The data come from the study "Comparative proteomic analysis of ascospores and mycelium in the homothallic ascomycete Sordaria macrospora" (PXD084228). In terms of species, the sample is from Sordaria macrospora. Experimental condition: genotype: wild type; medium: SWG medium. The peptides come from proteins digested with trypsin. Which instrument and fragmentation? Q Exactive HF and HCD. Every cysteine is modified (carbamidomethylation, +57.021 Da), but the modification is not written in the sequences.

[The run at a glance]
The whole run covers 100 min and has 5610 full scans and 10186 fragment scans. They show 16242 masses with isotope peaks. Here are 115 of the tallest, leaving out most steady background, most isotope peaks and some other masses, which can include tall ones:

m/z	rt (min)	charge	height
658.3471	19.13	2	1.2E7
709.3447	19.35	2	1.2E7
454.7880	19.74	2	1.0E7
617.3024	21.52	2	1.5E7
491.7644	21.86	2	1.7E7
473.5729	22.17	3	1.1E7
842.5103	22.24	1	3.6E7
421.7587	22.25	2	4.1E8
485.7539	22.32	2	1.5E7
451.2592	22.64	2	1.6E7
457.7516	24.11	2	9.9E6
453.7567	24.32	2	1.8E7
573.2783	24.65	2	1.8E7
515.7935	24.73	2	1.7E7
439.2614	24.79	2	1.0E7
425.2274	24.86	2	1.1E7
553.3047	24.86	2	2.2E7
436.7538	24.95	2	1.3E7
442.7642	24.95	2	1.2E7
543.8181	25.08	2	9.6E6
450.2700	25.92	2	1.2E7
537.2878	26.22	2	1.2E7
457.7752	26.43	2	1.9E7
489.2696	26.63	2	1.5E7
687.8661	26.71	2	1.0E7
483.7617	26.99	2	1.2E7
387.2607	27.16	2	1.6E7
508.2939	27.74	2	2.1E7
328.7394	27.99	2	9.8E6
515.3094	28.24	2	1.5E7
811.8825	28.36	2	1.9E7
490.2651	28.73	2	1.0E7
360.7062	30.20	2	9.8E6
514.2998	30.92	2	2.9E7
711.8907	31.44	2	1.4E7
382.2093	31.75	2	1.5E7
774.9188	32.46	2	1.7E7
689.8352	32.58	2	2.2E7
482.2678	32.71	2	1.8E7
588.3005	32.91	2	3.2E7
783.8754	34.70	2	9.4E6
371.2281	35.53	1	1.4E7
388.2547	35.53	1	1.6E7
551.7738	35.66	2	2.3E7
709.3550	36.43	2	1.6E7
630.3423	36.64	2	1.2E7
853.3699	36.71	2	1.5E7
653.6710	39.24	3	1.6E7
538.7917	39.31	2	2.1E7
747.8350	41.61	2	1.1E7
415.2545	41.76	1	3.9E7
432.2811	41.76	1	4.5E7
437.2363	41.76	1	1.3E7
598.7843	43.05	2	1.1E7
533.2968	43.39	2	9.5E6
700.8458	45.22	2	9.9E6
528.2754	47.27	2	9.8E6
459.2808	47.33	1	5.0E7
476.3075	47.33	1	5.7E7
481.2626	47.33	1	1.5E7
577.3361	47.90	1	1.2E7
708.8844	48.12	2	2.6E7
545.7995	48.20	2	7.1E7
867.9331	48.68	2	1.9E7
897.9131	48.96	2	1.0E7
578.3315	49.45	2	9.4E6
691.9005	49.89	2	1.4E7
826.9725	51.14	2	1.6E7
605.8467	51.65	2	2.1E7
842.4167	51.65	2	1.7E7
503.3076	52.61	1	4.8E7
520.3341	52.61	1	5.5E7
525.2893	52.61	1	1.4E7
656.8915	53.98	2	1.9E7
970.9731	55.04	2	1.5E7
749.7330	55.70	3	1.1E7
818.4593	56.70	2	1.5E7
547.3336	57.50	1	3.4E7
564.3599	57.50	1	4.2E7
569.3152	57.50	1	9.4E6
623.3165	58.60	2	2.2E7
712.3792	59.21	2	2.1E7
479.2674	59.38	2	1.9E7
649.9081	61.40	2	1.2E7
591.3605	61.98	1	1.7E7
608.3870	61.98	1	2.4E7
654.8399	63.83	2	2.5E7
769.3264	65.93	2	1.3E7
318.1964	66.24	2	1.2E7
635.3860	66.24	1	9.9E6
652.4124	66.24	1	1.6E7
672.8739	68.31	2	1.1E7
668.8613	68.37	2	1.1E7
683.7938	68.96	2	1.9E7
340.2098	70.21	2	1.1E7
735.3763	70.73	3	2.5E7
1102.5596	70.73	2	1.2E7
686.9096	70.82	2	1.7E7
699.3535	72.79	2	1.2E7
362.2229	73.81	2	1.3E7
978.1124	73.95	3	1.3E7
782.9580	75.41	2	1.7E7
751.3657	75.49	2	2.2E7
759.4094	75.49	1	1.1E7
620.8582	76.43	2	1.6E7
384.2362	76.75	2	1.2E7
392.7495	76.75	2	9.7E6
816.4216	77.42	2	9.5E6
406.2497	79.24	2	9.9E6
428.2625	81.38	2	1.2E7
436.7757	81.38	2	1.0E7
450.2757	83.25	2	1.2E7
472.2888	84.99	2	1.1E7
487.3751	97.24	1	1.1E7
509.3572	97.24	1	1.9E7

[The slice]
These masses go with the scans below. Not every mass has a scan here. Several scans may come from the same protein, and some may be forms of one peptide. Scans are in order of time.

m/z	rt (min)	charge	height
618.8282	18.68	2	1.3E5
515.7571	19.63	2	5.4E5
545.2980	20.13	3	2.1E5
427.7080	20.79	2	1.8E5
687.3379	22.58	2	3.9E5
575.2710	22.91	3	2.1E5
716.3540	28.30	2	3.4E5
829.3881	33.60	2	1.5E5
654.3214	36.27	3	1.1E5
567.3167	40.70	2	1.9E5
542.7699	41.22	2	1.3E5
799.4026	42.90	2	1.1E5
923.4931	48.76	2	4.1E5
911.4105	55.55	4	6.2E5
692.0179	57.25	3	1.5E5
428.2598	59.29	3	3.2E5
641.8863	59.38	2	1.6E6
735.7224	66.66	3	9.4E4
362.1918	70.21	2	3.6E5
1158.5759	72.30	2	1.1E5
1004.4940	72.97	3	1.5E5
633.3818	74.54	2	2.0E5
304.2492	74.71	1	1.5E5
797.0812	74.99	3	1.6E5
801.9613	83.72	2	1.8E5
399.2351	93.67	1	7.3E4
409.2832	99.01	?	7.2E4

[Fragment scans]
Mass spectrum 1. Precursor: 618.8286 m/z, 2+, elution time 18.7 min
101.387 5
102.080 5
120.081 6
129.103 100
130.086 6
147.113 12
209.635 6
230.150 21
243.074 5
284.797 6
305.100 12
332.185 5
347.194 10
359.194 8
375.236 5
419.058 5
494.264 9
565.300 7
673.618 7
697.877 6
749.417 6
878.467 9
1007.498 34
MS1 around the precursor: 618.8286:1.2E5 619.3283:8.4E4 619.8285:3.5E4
Fragment assignments: y1-H2O (129.103); y9 (1007.498); b2 (230.150); y1 (147.113); y3 (347.194); y8 (878.467); y4 (494.264); b3 (359.194); y5 (565.300); y7 (749.417); imm. F (120.081); y1-NH3 (130.086)
Peptide call: TKEEAIAFAEK
Match confidence: near certain, 99%
Protein: NADH dehydrogenase [ubiquinone] iron-sulfur protein 4, mitochondrial (SMACR_07180, A0A8S8ZTN7)

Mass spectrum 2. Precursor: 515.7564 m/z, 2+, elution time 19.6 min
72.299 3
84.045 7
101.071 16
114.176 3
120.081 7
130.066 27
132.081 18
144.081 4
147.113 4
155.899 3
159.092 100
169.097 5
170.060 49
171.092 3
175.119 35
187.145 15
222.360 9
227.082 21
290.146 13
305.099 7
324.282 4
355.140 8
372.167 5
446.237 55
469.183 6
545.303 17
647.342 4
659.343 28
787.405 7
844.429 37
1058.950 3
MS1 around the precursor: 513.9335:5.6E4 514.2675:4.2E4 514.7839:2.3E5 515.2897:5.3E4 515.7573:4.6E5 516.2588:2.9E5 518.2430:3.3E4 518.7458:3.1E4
Fragment assignments: imm. W (159.092); y4 (446.237); y8 (844.429); y1 (175.119); y6 (659.343); y5 (545.303); imm. Q (101.071); y2 (290.146); b3-NH3 (355.140); y7 (787.405); imm. Q-NH3 (84.045); b4-NH3 (469.183); b3 (372.167)
Peptide call: WGQNVGVDR
Match confidence: near certain, 99%
Protein: Uncharacterized protein (SMACR_08587, A0A8S8ZQQ9)

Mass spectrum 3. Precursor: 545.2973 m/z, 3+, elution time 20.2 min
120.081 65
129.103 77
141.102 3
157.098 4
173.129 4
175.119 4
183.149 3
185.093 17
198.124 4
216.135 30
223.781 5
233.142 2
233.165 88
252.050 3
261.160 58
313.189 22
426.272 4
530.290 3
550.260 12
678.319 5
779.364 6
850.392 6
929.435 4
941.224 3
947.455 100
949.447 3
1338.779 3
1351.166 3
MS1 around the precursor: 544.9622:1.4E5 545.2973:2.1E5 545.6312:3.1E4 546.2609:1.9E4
Fragment assignments: y9 (947.455); a2 (233.165); imm. F (120.081); b2 (261.160); int. SK (216.135); int. PSK (313.189); int. PS (185.093); y5 (550.260); y7 (779.364); y8 (850.392); y6 (678.319); int. PS-CO (157.098); y9-H2O (929.435); int. SK-H2O (198.124); y1 (175.119); int. LPSK (426.272)
Peptide call: IFLPSKPATQSSNSR with an M+1 precursor
Match confidence: near certain, 99%
Protein: NADH dehydrogenase [ubiquinone] iron-sulfur protein 4, mitochondrial (SMACR_07180, A0A8S8ZTN7)

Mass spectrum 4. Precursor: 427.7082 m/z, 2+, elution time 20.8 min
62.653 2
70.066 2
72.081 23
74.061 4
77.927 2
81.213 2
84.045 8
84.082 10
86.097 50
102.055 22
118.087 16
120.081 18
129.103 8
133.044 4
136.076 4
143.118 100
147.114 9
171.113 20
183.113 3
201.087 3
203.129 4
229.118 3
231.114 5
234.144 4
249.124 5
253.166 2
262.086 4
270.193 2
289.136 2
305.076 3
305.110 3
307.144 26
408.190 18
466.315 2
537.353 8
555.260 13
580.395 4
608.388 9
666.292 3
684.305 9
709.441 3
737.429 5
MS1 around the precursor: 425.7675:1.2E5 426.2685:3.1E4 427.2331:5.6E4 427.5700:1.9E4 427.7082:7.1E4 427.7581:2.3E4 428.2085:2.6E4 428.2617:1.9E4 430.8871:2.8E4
Fragment assignments: a2 (143.118); imm. L/I (86.097); y2 (307.144); imm. E (102.055); b2 (171.113); imm. F (120.081); y3 (408.190); y4 (555.260); imm. K-NH3 (84.082); y5 (684.305); y1 (147.114); imm. E-H2O (84.045); y1-H2O (129.103); int. FT (249.124); int. FT-H2O (231.114); imm. T (74.061); int. TC (262.086); imm. C(cam) (133.044); y5-H2O (666.292)
Peptide call: GLEFTCK
Match confidence: near certain, 99%
Protein: Glycolipid transfer protein domain-containing protein (SMACR_01205, A0A8S8ZVZ2)

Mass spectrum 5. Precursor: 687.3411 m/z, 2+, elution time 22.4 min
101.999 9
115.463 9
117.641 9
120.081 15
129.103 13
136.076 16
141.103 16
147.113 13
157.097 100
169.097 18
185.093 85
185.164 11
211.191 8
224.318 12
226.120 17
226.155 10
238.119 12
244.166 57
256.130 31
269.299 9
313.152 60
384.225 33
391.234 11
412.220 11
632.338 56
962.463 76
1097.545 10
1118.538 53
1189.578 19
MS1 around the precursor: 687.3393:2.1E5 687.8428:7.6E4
Fragment assignments: a2 (157.097); b2 (185.093); y9 (962.463); b4 (313.152); y2 (244.166); y6 (632.338); y11 (1118.538); a5 (384.225); b3 (256.130); y12 (1189.578); int. PA (169.097); int. PAG (226.120); int. PA-CO (141.103); imm. F (120.081); y1-H2O (129.103); y1 (147.113); b3-H2O (238.119); y3 (391.234); b5 (412.220); y2-H2O (226.155)
Peptide call: SPAGVSENPGSFPK
Match confidence: near certain, 99%
Protein: Uncharacterized protein (SMACR_08587, A0A8S8ZQQ9)

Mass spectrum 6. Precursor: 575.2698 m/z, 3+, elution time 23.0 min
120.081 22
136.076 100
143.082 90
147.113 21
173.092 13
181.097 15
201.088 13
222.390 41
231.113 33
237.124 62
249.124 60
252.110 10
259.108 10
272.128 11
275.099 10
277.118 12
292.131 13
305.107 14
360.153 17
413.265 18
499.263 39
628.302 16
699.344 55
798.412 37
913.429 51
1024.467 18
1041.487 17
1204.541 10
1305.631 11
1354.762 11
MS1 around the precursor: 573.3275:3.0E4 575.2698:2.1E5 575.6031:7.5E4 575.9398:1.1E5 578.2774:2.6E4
Fragment assignments: imm. Y (136.076); b2 (143.082); int. FT (249.124); y6 (699.344); y8 (913.429); y4 (499.263); y7 (798.412); int. FT-H2O (231.113); imm. F (120.081); y1 (147.113); y9-NH3 (1024.467); y9 (1041.487); y5 (628.302); y3-NH3++ (173.092); int. AE (201.088); int. YQ (292.131); int. EF (277.118); b3 (272.128); y11 (1305.631); int. HN (252.110); y10 (1204.541); int. EF-H2O (259.108)
Peptide call: AAEFTYQDVAEHNTK
Match confidence: near certain, 99%
Protein: Cytochrome b5 heme-binding domain-containing protein (SMACR_06333, A0A8S9A207)

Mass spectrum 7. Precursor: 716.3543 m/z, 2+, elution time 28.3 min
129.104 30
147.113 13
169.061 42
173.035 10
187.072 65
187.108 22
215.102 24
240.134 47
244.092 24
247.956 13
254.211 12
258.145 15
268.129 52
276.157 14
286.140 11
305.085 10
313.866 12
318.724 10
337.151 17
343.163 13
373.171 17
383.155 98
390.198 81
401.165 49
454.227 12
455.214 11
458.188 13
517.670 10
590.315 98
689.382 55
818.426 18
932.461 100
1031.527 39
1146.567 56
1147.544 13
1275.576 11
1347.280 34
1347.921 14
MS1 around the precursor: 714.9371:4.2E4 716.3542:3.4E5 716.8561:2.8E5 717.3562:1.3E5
Fragment assignments: y8 (932.461); b4-H2O (383.155); y5 (590.315); y3 (390.198); b2 (187.072); y10 (1146.567); y6 (689.382); b3-H2O (268.129); b4 (401.165); b2-H2O (169.061); y9 (1031.527); y1-H2O (129.104); int. VD (215.102); int. NE (244.092); int. VS (187.108); y7 (818.426); y3-NH3 (373.171); a3 (258.145); y2 (276.157); y1 (147.113); int. DVNE (458.188); int. VNE (343.163); b3 (286.140)
Peptide call: EGVDVNEVSINEK
Match confidence: near certain, 99%
Protein: DUF1348-domain-containing protein (SMACR_02881, A0A8S8ZS58)

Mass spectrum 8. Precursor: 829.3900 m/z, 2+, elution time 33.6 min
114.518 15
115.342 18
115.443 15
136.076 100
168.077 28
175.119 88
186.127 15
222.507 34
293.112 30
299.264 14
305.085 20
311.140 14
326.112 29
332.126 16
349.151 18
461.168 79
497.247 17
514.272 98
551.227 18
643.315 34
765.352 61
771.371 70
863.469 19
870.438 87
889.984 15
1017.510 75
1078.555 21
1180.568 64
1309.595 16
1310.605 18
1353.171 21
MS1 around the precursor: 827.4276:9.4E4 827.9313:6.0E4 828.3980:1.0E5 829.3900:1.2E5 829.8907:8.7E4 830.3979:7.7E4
Fragment assignments: imm. Y (136.076); y4 (514.272); y1 (175.119); y7 (870.438); b4-NH3 (461.168); y8 (1017.510); y6 (771.371); y9 (1180.568); y12++ (765.352); y5 (643.315); int. YE (293.112); b2-H2O (168.077); y10 13C (1310.605); b3 (349.151); y4-NH3 (497.247); y10 (1309.595); b3-NH3 (332.126); int. YF (311.140)
Peptide call: QGYEYFVQEPNQR
Match confidence: near certain, 99%
Protein: NADH dehydrogenase [ubiquinone] iron-sulfur protein 4, mitochondrial (SMACR_07180, A0A8S8ZTN7)

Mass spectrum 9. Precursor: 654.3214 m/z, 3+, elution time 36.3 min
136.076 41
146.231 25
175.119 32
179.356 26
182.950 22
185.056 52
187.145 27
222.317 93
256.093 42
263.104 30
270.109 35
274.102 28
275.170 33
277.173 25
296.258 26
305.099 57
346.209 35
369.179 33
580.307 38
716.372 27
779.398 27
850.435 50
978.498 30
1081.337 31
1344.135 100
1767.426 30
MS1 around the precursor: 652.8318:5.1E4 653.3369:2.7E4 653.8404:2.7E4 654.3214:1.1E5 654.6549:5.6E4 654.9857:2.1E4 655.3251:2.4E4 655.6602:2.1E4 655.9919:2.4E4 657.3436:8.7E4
Fragment assignments: b2-H2O (185.056); y9 (850.435); b3-H2O (256.093); imm. Y (136.076); y6 (580.307); y4 (346.209); int. PDG (270.109); y3 (275.170); y10 (978.498); b3 (274.102); y8 (779.398)
Peptide call: DSAAGAPDGVAAQAQAAYAGAK
Match confidence: very likely, 90%
Protein: HIG1 domain-containing protein (SMACR_07384, A0A8S8ZK36)

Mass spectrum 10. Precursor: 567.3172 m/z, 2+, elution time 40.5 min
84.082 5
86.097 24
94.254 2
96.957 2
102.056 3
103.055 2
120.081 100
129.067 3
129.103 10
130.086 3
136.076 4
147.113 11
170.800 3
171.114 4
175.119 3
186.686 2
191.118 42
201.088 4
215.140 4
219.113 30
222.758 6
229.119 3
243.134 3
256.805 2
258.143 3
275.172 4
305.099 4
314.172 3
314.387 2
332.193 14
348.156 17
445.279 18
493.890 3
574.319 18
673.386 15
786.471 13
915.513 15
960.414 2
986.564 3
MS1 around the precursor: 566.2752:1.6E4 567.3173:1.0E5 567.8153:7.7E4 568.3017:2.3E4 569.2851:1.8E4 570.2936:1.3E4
Fragment assignments: imm. F (120.081); a2 (191.118); b2 (219.113); imm. L/I (86.097); y5 (574.319); y4 (445.279); b3 (348.156); y8 (915.513); y6 (673.386); y3 (332.193); y7 (786.471); y1 (147.113); y1-H2O (129.103); imm. K-NH3 (84.082); int. LG (171.114); int. EL-CO (215.140); y2 (275.172); int. AE (201.088); int. EL (243.134); y1-NH3 (130.086); imm. E (102.056); y2-NH3 (258.143); int. AEL (314.172); int. VE (229.119); y9 (986.564)
Peptide call: FAELVELGQK
Match confidence: near certain, 99%
Protein: ABM domain-containing protein (SMACR_08212, A0A8S8ZF44)

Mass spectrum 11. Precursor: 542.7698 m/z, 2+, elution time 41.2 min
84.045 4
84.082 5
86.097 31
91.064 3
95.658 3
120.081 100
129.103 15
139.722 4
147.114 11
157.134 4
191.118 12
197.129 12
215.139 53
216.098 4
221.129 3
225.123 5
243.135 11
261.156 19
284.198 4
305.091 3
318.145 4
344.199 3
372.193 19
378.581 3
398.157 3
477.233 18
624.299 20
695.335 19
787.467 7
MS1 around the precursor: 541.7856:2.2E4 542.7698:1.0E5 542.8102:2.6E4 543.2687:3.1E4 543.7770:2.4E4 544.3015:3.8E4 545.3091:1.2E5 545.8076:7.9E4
Fragment assignments: imm. F (120.081); a2 (215.139); imm. L/I (86.097); y5 (624.299); y2 (261.156); b3-H2O (372.193); y6 (695.335); y4 (477.233); y1-H2O (129.103); y1 (147.114); b2 (243.135); imm. K-NH3 (84.082); b2-H2O (225.123); imm. E-H2O (84.045)
Peptide call: ELFAFTDNK
Match confidence: near certain, 99%
Protein: DUF1348-domain-containing protein (SMACR_02881, A0A8S8ZS58)

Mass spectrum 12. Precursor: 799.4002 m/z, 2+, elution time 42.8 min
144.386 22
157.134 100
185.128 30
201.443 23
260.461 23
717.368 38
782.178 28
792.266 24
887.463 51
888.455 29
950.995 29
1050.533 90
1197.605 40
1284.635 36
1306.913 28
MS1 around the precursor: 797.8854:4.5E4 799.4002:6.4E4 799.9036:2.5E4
Fragment assignments: a2 (157.134); y10 (1050.533); y9 (887.463); y11 (1197.605); y7 (717.368); y12 (1284.635); b2 (185.128)
Peptide call: ALESFYGLGQQASAR
Match confidence: very likely, 90%
Protein: Small ribosomal subunit protein uS13m (SMACR_06588, A0A8S8ZVZ1)

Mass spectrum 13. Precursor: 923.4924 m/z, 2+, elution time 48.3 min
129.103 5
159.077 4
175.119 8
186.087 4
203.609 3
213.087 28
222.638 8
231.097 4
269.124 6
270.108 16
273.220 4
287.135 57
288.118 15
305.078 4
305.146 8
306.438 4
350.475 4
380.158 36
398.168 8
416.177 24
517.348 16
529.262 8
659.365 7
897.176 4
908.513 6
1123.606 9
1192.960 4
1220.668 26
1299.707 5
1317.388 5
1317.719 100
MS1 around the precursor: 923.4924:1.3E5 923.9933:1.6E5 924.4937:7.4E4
Fragment assignments: y12 (1317.719); int. TGQ (287.135); b2-H2O (213.087); y11 (1220.668); b4 (416.177); y4 (517.348); b3-H2O (270.108); b3 (288.118); y10 (1123.606); b4-H2O (398.168); y1 (175.119); b5 (529.262); y12++ (659.365); y7 (908.513); int. TGQ-H2O (269.124); y12-H2O (1299.707); int. GQ (186.087); int. TG (159.077); b2 (231.097)
Peptide call: [Acetyl]-STGQIPPGGTYLDTLKR
Match confidence: near certain, 99%
Protein: Glycolipid transfer protein domain-containing protein (SMACR_01205, A0A8S8ZVZ2)

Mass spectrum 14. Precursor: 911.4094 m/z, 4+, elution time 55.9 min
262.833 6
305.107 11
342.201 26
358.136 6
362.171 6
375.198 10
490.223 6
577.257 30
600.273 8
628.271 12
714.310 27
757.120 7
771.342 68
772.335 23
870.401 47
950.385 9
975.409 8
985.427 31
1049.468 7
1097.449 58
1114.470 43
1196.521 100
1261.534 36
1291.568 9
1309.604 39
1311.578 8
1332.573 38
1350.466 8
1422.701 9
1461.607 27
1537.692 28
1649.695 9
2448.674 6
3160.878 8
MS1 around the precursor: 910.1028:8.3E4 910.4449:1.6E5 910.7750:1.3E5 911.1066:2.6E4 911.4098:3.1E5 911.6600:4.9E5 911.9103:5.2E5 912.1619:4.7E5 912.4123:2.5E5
Fragment assignments: b11 (1196.521); y7 (771.342); b10 (1097.449); y8 (870.401); y10 (1114.470); b12 (1309.604); y12 (1332.573); y11 (1261.534); y9 (985.427); y5 (577.257); b14 (1537.692); y6 (714.310); y13 (1461.607); int. EVL (342.201); b5 (628.271); y3 (375.198); b9-H2O (950.385); y15 (1649.695); b13 (1422.701); a5 (600.273); y18++ (975.409); b3 (362.171); int. GGQD (358.136); y4 (490.223)
Peptide call: FVDEHPGGEEVLLDVGGQDSTEAFEDVGHSDEAR
Match confidence: near certain, 99%
Protein: Cytochrome b5 heme-binding domain-containing protein (SMACR_06333, A0A8S9A207)

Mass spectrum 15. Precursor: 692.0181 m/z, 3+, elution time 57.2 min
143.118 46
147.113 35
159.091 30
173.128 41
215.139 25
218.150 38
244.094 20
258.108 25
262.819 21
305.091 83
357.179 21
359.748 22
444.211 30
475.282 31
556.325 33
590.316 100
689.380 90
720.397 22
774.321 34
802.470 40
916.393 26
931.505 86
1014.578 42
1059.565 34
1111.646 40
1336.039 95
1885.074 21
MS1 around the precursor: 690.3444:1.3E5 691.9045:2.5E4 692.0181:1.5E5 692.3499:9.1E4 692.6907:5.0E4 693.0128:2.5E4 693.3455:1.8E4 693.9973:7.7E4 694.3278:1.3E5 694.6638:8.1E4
Fragment assignments: y6 (590.316); y7 (689.380); y9 (931.505); y8 (802.470); y2 (218.150); y1 (147.113); y10 (1059.565); b7 (774.321); y5 (475.282); b4 (444.211); b9 (916.393); int. QE (258.108); int. NE (244.094)
Peptide call: QTDVSNEAAVQELVDASVAK
Match confidence: near certain, 99%
Protein: Uncharacterized protein (SMACR_01294, A0A8S8ZWB9)

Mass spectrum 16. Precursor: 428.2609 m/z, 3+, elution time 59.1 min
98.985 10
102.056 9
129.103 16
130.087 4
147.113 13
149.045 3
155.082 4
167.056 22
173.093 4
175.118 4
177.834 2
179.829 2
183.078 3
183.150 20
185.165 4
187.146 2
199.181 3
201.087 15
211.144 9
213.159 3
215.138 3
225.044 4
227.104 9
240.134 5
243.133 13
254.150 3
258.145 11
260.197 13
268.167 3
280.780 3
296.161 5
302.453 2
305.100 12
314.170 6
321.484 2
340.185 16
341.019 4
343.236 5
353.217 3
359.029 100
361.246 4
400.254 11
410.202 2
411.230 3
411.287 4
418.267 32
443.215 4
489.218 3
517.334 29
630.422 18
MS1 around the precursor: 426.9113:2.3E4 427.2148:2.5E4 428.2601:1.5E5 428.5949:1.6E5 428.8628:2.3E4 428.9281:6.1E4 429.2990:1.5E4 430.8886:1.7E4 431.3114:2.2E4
Fragment assignments: y4 (418.267); y5 (517.334); y6 (630.422); int. LEP (340.185); y1-H2O (129.103); b2 (201.087); y2 (260.197); y1 (147.113); int. VGT (258.145); y4-H2O (400.254); a1 (102.056); b3 (314.170); int. VGT-H2O (240.134); y3-H2O (343.236); b3-H2O (296.161); y1-NH3 (130.087); b4 (443.215); a2 (173.093); y3 (361.246); b2-H2O (183.078)
Peptide call: EALEPLLVGTLK
Match confidence: near certain, 99%
Protein: Cytochrome b5 heme-binding domain-containing protein (SMACR_06333, A0A8S9A207)

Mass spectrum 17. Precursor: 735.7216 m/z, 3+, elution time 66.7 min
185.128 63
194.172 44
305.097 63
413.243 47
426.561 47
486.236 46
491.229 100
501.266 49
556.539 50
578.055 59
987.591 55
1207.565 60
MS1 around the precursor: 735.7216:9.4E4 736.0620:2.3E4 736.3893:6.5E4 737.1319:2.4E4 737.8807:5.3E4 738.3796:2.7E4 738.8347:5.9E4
Fragment assignments: y4 (491.229); b2 (185.128); b4 (413.243)
Peptide call: LAEVLPSNLALYTTVEPCSK
Match confidence: toss-up, 60%
Protein: CMP/dCMP-type deaminase domain-containing protein (SMACR_03880, A0A8S8ZNU4), if the peptide is right

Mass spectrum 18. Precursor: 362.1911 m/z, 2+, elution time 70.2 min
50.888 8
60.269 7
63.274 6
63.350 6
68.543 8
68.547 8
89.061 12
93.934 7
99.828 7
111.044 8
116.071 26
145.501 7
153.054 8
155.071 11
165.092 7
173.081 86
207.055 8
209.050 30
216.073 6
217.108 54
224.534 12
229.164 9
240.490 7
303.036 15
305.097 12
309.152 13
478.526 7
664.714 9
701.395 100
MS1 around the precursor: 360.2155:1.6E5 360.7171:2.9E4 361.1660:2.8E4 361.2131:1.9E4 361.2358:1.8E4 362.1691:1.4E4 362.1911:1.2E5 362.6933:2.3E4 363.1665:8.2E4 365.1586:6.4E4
Fragment assignments: no ion series assigned
Peptide call: no peptide assigned

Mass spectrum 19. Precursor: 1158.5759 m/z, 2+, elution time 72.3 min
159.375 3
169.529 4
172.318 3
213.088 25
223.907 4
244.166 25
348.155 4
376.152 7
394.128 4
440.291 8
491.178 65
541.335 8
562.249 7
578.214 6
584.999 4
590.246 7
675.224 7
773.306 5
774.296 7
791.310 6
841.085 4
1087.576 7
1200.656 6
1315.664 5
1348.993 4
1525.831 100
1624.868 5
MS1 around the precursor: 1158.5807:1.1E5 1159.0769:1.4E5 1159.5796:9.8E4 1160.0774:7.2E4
Fragment assignments: y14 (1525.831); int. PDYD (491.178); y2 (244.166); int. PD (213.088); y5 (541.335); y4 (440.291); int. PDY (376.152); int. PDYDV (590.246); y10 (1087.576); b7-NH3 (774.296); b6-NH3 (675.224); b7 (791.310); y11 (1200.656); y12 (1315.664); b7-H2O (773.306); y15 (1624.868)
Peptide call: NSPDYDVPIDIATSTWTPVPK
Match confidence: very likely, 90%
Protein: NADH dehydrogenase [ubiquinone] iron-sulfur protein 4, mitochondrial (SMACR_07180, A0A8S8ZTN7)

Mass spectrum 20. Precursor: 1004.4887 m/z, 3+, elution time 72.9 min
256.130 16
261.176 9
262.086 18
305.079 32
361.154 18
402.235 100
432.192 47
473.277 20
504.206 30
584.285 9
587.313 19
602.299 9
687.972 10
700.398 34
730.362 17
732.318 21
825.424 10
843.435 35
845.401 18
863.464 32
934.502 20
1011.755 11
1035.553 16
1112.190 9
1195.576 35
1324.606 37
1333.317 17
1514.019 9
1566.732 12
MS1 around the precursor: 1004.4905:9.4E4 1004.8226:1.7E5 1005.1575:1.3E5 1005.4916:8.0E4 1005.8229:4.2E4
Fragment assignments: y4 (402.235); b4 (432.192); y12 (1324.606); y11 (1195.576); b8 (843.435); y7 (700.398); y8 (863.464); int. PFGSD (504.206); y9 (934.502); y5 (473.277); y6 (587.313); b3 (361.154); b2 (262.086); b7 (730.362); int. APS (256.130); y10 (1035.553); y14 (1566.732); b8-H2O (825.424); b6-H2O (584.285); b6 (602.299)
Peptide call: TCVAVAQLPFGSDVEIECTAYLNAPSAK
Match confidence: near certain, 99%
Protein: Brt1 protein (SMACR_03718, A0A8S8ZW35)

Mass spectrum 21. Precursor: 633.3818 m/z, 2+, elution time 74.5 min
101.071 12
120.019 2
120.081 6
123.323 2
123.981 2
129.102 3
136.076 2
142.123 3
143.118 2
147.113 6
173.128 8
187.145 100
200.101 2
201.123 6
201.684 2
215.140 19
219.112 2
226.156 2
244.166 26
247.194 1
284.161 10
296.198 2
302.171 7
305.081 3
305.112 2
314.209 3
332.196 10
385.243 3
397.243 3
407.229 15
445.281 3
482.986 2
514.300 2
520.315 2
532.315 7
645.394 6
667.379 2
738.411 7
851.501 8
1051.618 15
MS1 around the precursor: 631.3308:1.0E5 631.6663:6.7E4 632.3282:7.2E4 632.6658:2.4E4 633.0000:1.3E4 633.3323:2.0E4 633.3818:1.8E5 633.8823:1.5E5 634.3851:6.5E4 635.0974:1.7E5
Fragment assignments: a2 (187.145); y2 (244.166); b2 (215.140); y3 (407.229); y9 (1051.618); int. IAF (332.196); b3-H2O (284.161); int. IS-CO (173.128); y7 (851.501); y6 (738.411); b3 (302.171); imm. F (120.081); y1 (147.113); int. IS (201.123); b4-H2O (397.243); int. SLIA (385.243); y1-H2O (129.102); int. LIAF (445.281); int. ISL (314.209); y5 (667.379); y2-H2O (226.156); y4 (520.315); imm. Y (136.076); int. AF (219.112); int. ISL-H2O (296.198)
Peptide call: TISLIAFIYPK
Match confidence: near certain, 99%
Protein: ABM domain-containing protein (SMACR_08212, A0A8S8ZF44)

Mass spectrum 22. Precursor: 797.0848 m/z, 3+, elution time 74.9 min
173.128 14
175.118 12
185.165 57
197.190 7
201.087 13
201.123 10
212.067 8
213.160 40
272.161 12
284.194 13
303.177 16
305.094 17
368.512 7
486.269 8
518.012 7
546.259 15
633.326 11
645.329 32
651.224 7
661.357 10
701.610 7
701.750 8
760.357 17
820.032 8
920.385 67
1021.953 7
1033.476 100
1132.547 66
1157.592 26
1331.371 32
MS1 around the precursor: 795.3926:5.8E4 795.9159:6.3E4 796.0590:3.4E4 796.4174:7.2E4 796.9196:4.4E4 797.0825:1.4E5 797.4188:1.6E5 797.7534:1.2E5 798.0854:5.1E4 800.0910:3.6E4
Fragment assignments: y8 (1033.476); y7 (920.385); y9 (1132.547); a2 (185.165); b2 (213.160); y5 (645.329); y6 (760.357); y2 (303.177); y4 (546.259); b3 (284.194); int. AE (201.087); y1 (175.118); b6 (661.357)
Peptide call: VIAETFLAAGANVVICDVNEQR
Match confidence: very likely, 90%
Protein: Uncharacterized protein (SMACR_01294, A0A8S8ZWB9)

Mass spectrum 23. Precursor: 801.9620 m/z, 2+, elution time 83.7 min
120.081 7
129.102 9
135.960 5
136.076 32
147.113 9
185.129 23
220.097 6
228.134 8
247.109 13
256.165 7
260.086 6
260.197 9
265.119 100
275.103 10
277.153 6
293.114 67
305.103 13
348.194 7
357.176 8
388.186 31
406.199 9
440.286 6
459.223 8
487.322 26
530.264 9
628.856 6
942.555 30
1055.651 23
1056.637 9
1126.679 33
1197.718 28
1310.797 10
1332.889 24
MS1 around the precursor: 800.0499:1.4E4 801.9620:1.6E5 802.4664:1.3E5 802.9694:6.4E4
Fragment assignments: a2 (265.119); b2 (293.114); y10 (1126.679); imm. Y (136.076); b3-H2O (388.186); y8 (942.555); y11 (1197.718); y4 (487.322); int. LA (185.129); y9 (1055.651); y12 (1310.797); b2-H2O (275.103); b3 (406.199); y1-H2O (129.102); y2 (260.197); y1 (147.113); b5-H2O (530.264); int. NI (228.134); b4-H2O (459.223); int. LEN (357.176); int. YLA (348.194); int. LAA (256.165); int. IVNI (440.286); int. YL (277.153)
Peptide call: EYLAALENIVNILK
Match confidence: near certain, 99%
Protein: Glycolipid transfer protein domain-containing protein (SMACR_01205, A0A8S8ZVZ2)

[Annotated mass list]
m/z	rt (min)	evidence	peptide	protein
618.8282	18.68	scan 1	TKEEAIAFAEK	NADH dehydrogenase [ubiquinone] iron-sulfur protein 4, mitochondrial (A0A8S8ZTN7)
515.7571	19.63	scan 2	WGQNVGVDR	Uncharacterized protein (A0A8S8ZQQ9)
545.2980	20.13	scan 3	IFLPSKPATQSSNSR with an M+1 precursor	NADH dehydrogenase [ubiquinone] iron-sulfur protein 4, mitochondrial (A0A8S8ZTN7)
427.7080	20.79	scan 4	GLEFTCK	Glycolipid transfer protein domain-containing protein (A0A8S8ZVZ2)
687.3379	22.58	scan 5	SPAGVSENPGSFPK	Uncharacterized protein (A0A8S8ZQQ9)
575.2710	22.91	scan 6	AAEFTYQDVAEHNTK	Cytochrome b5 heme-binding domain-containing protein (A0A8S9A207)
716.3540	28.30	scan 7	EGVDVNEVSINEK	DUF1348-domain-containing protein (A0A8S8ZS58)
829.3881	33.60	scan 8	QGYEYFVQEPNQR	NADH dehydrogenase [ubiquinone] iron-sulfur protein 4, mitochondrial (A0A8S8ZTN7)
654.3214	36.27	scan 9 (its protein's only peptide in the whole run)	DSAAGAPDGVAAQAQAAYAGAK	HIG1 domain-containing protein (A0A8S8ZK36) (rests on one peptide)
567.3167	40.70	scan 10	FAELVELGQK	ABM domain-containing protein (A0A8S8ZF44)
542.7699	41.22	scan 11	ELFAFTDNK	DUF1348-domain-containing protein (A0A8S8ZS58)
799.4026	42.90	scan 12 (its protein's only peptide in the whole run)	ALESFYGLGQQASAR	Small ribosomal subunit protein uS13m (A0A8S8ZVZ1) (rests on one peptide)
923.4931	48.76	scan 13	[Acetyl]-STGQIPPGGTYLDTLKR	Glycolipid transfer protein domain-containing protein (A0A8S8ZVZ2)
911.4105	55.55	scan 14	FVDEHPGGEEVLLDVGGQDSTEAFEDVGHSDEAR	Cytochrome b5 heme-binding domain-containing protein (A0A8S9A207)
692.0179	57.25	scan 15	QTDVSNEAAVQELVDASVAK	Uncharacterized protein (A0A8S8ZWB9)
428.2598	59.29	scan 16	EALEPLLVGTLK	Cytochrome b5 heme-binding domain-containing protein (A0A8S9A207)
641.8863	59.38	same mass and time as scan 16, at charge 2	EALEPLLVGTLK	Cytochrome b5 heme-binding domain-containing protein (A0A8S9A207)
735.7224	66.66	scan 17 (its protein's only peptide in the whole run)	LAEVLPSNLALYTTVEPCSK (uncertain)	CMP/dCMP-type deaminase domain-containing protein (A0A8S8ZNU4), if the peptide is right (rests on one peptide)
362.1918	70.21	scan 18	unknown	-
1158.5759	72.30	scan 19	NSPDYDVPIDIATSTWTPVPK	NADH dehydrogenase [ubiquinone] iron-sulfur protein 4, mitochondrial (A0A8S8ZTN7)
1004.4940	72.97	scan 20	TCVAVAQLPFGSDVEIECTAYLNAPSAK	Brt1 protein (A0A8S8ZW35)
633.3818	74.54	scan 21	TISLIAFIYPK	ABM domain-containing protein (A0A8S8ZF44)
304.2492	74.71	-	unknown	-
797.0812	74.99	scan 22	VIAETFLAAGANVVICDVNEQR	Uncharacterized protein (A0A8S8ZWB9)
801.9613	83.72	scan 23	EYLAALENIVNILK	Glycolipid transfer protein domain-containing protein (A0A8S8ZVZ2)
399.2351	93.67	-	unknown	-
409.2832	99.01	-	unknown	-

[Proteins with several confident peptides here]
- Scans 1, 3, 8 and 19: 4 peptides of NADH dehydrogenase [ubiquinone] iron-sulfur protein 4, mitochondrial (SMACR_07180, A0A8S8ZTN7). These scans cover residues 66-86, 116-130 and 169-192 of its 216 residues.
- Scans 2 and 5: 2 peptides of Uncharacterized protein (SMACR_08587, A0A8S8ZQQ9). These scans cover residues 19-32 and 60-68 of its 84 residues.
- Scans 4, 13 and 23: 3 peptides of Glycolipid transfer protein domain-containing protein (SMACR_01205, A0A8S8ZVZ2). These scans cover residues 2-18, 110-116 and 183-196 of its 206 residues.
- Scans 6, 14 and 16: 3 peptides of Cytochrome b5 heme-binding domain-containing protein (SMACR_06333, A0A8S9A207). These scans cover residues 2-16 and 33-78 of its 139 residues.
- Scans 7 and 11: 2 peptides of DUF1348-domain-containing protein (SMACR_02881, A0A8S8ZS58). These scans cover residues 78-86 and 140-152 of its 154 residues.
- Scans 10 and 21: 2 peptides of ABM domain-containing protein (SMACR_08212, A0A8S8ZF44). These scans cover residues 2-12 and 74-83 of its 106 residues.
- Scans 15 and 22: 2 peptides of Uncharacterized protein (SMACR_01294, A0A8S8ZWB9). These scans cover residues 21-42 and 62-81 of its 262 residues.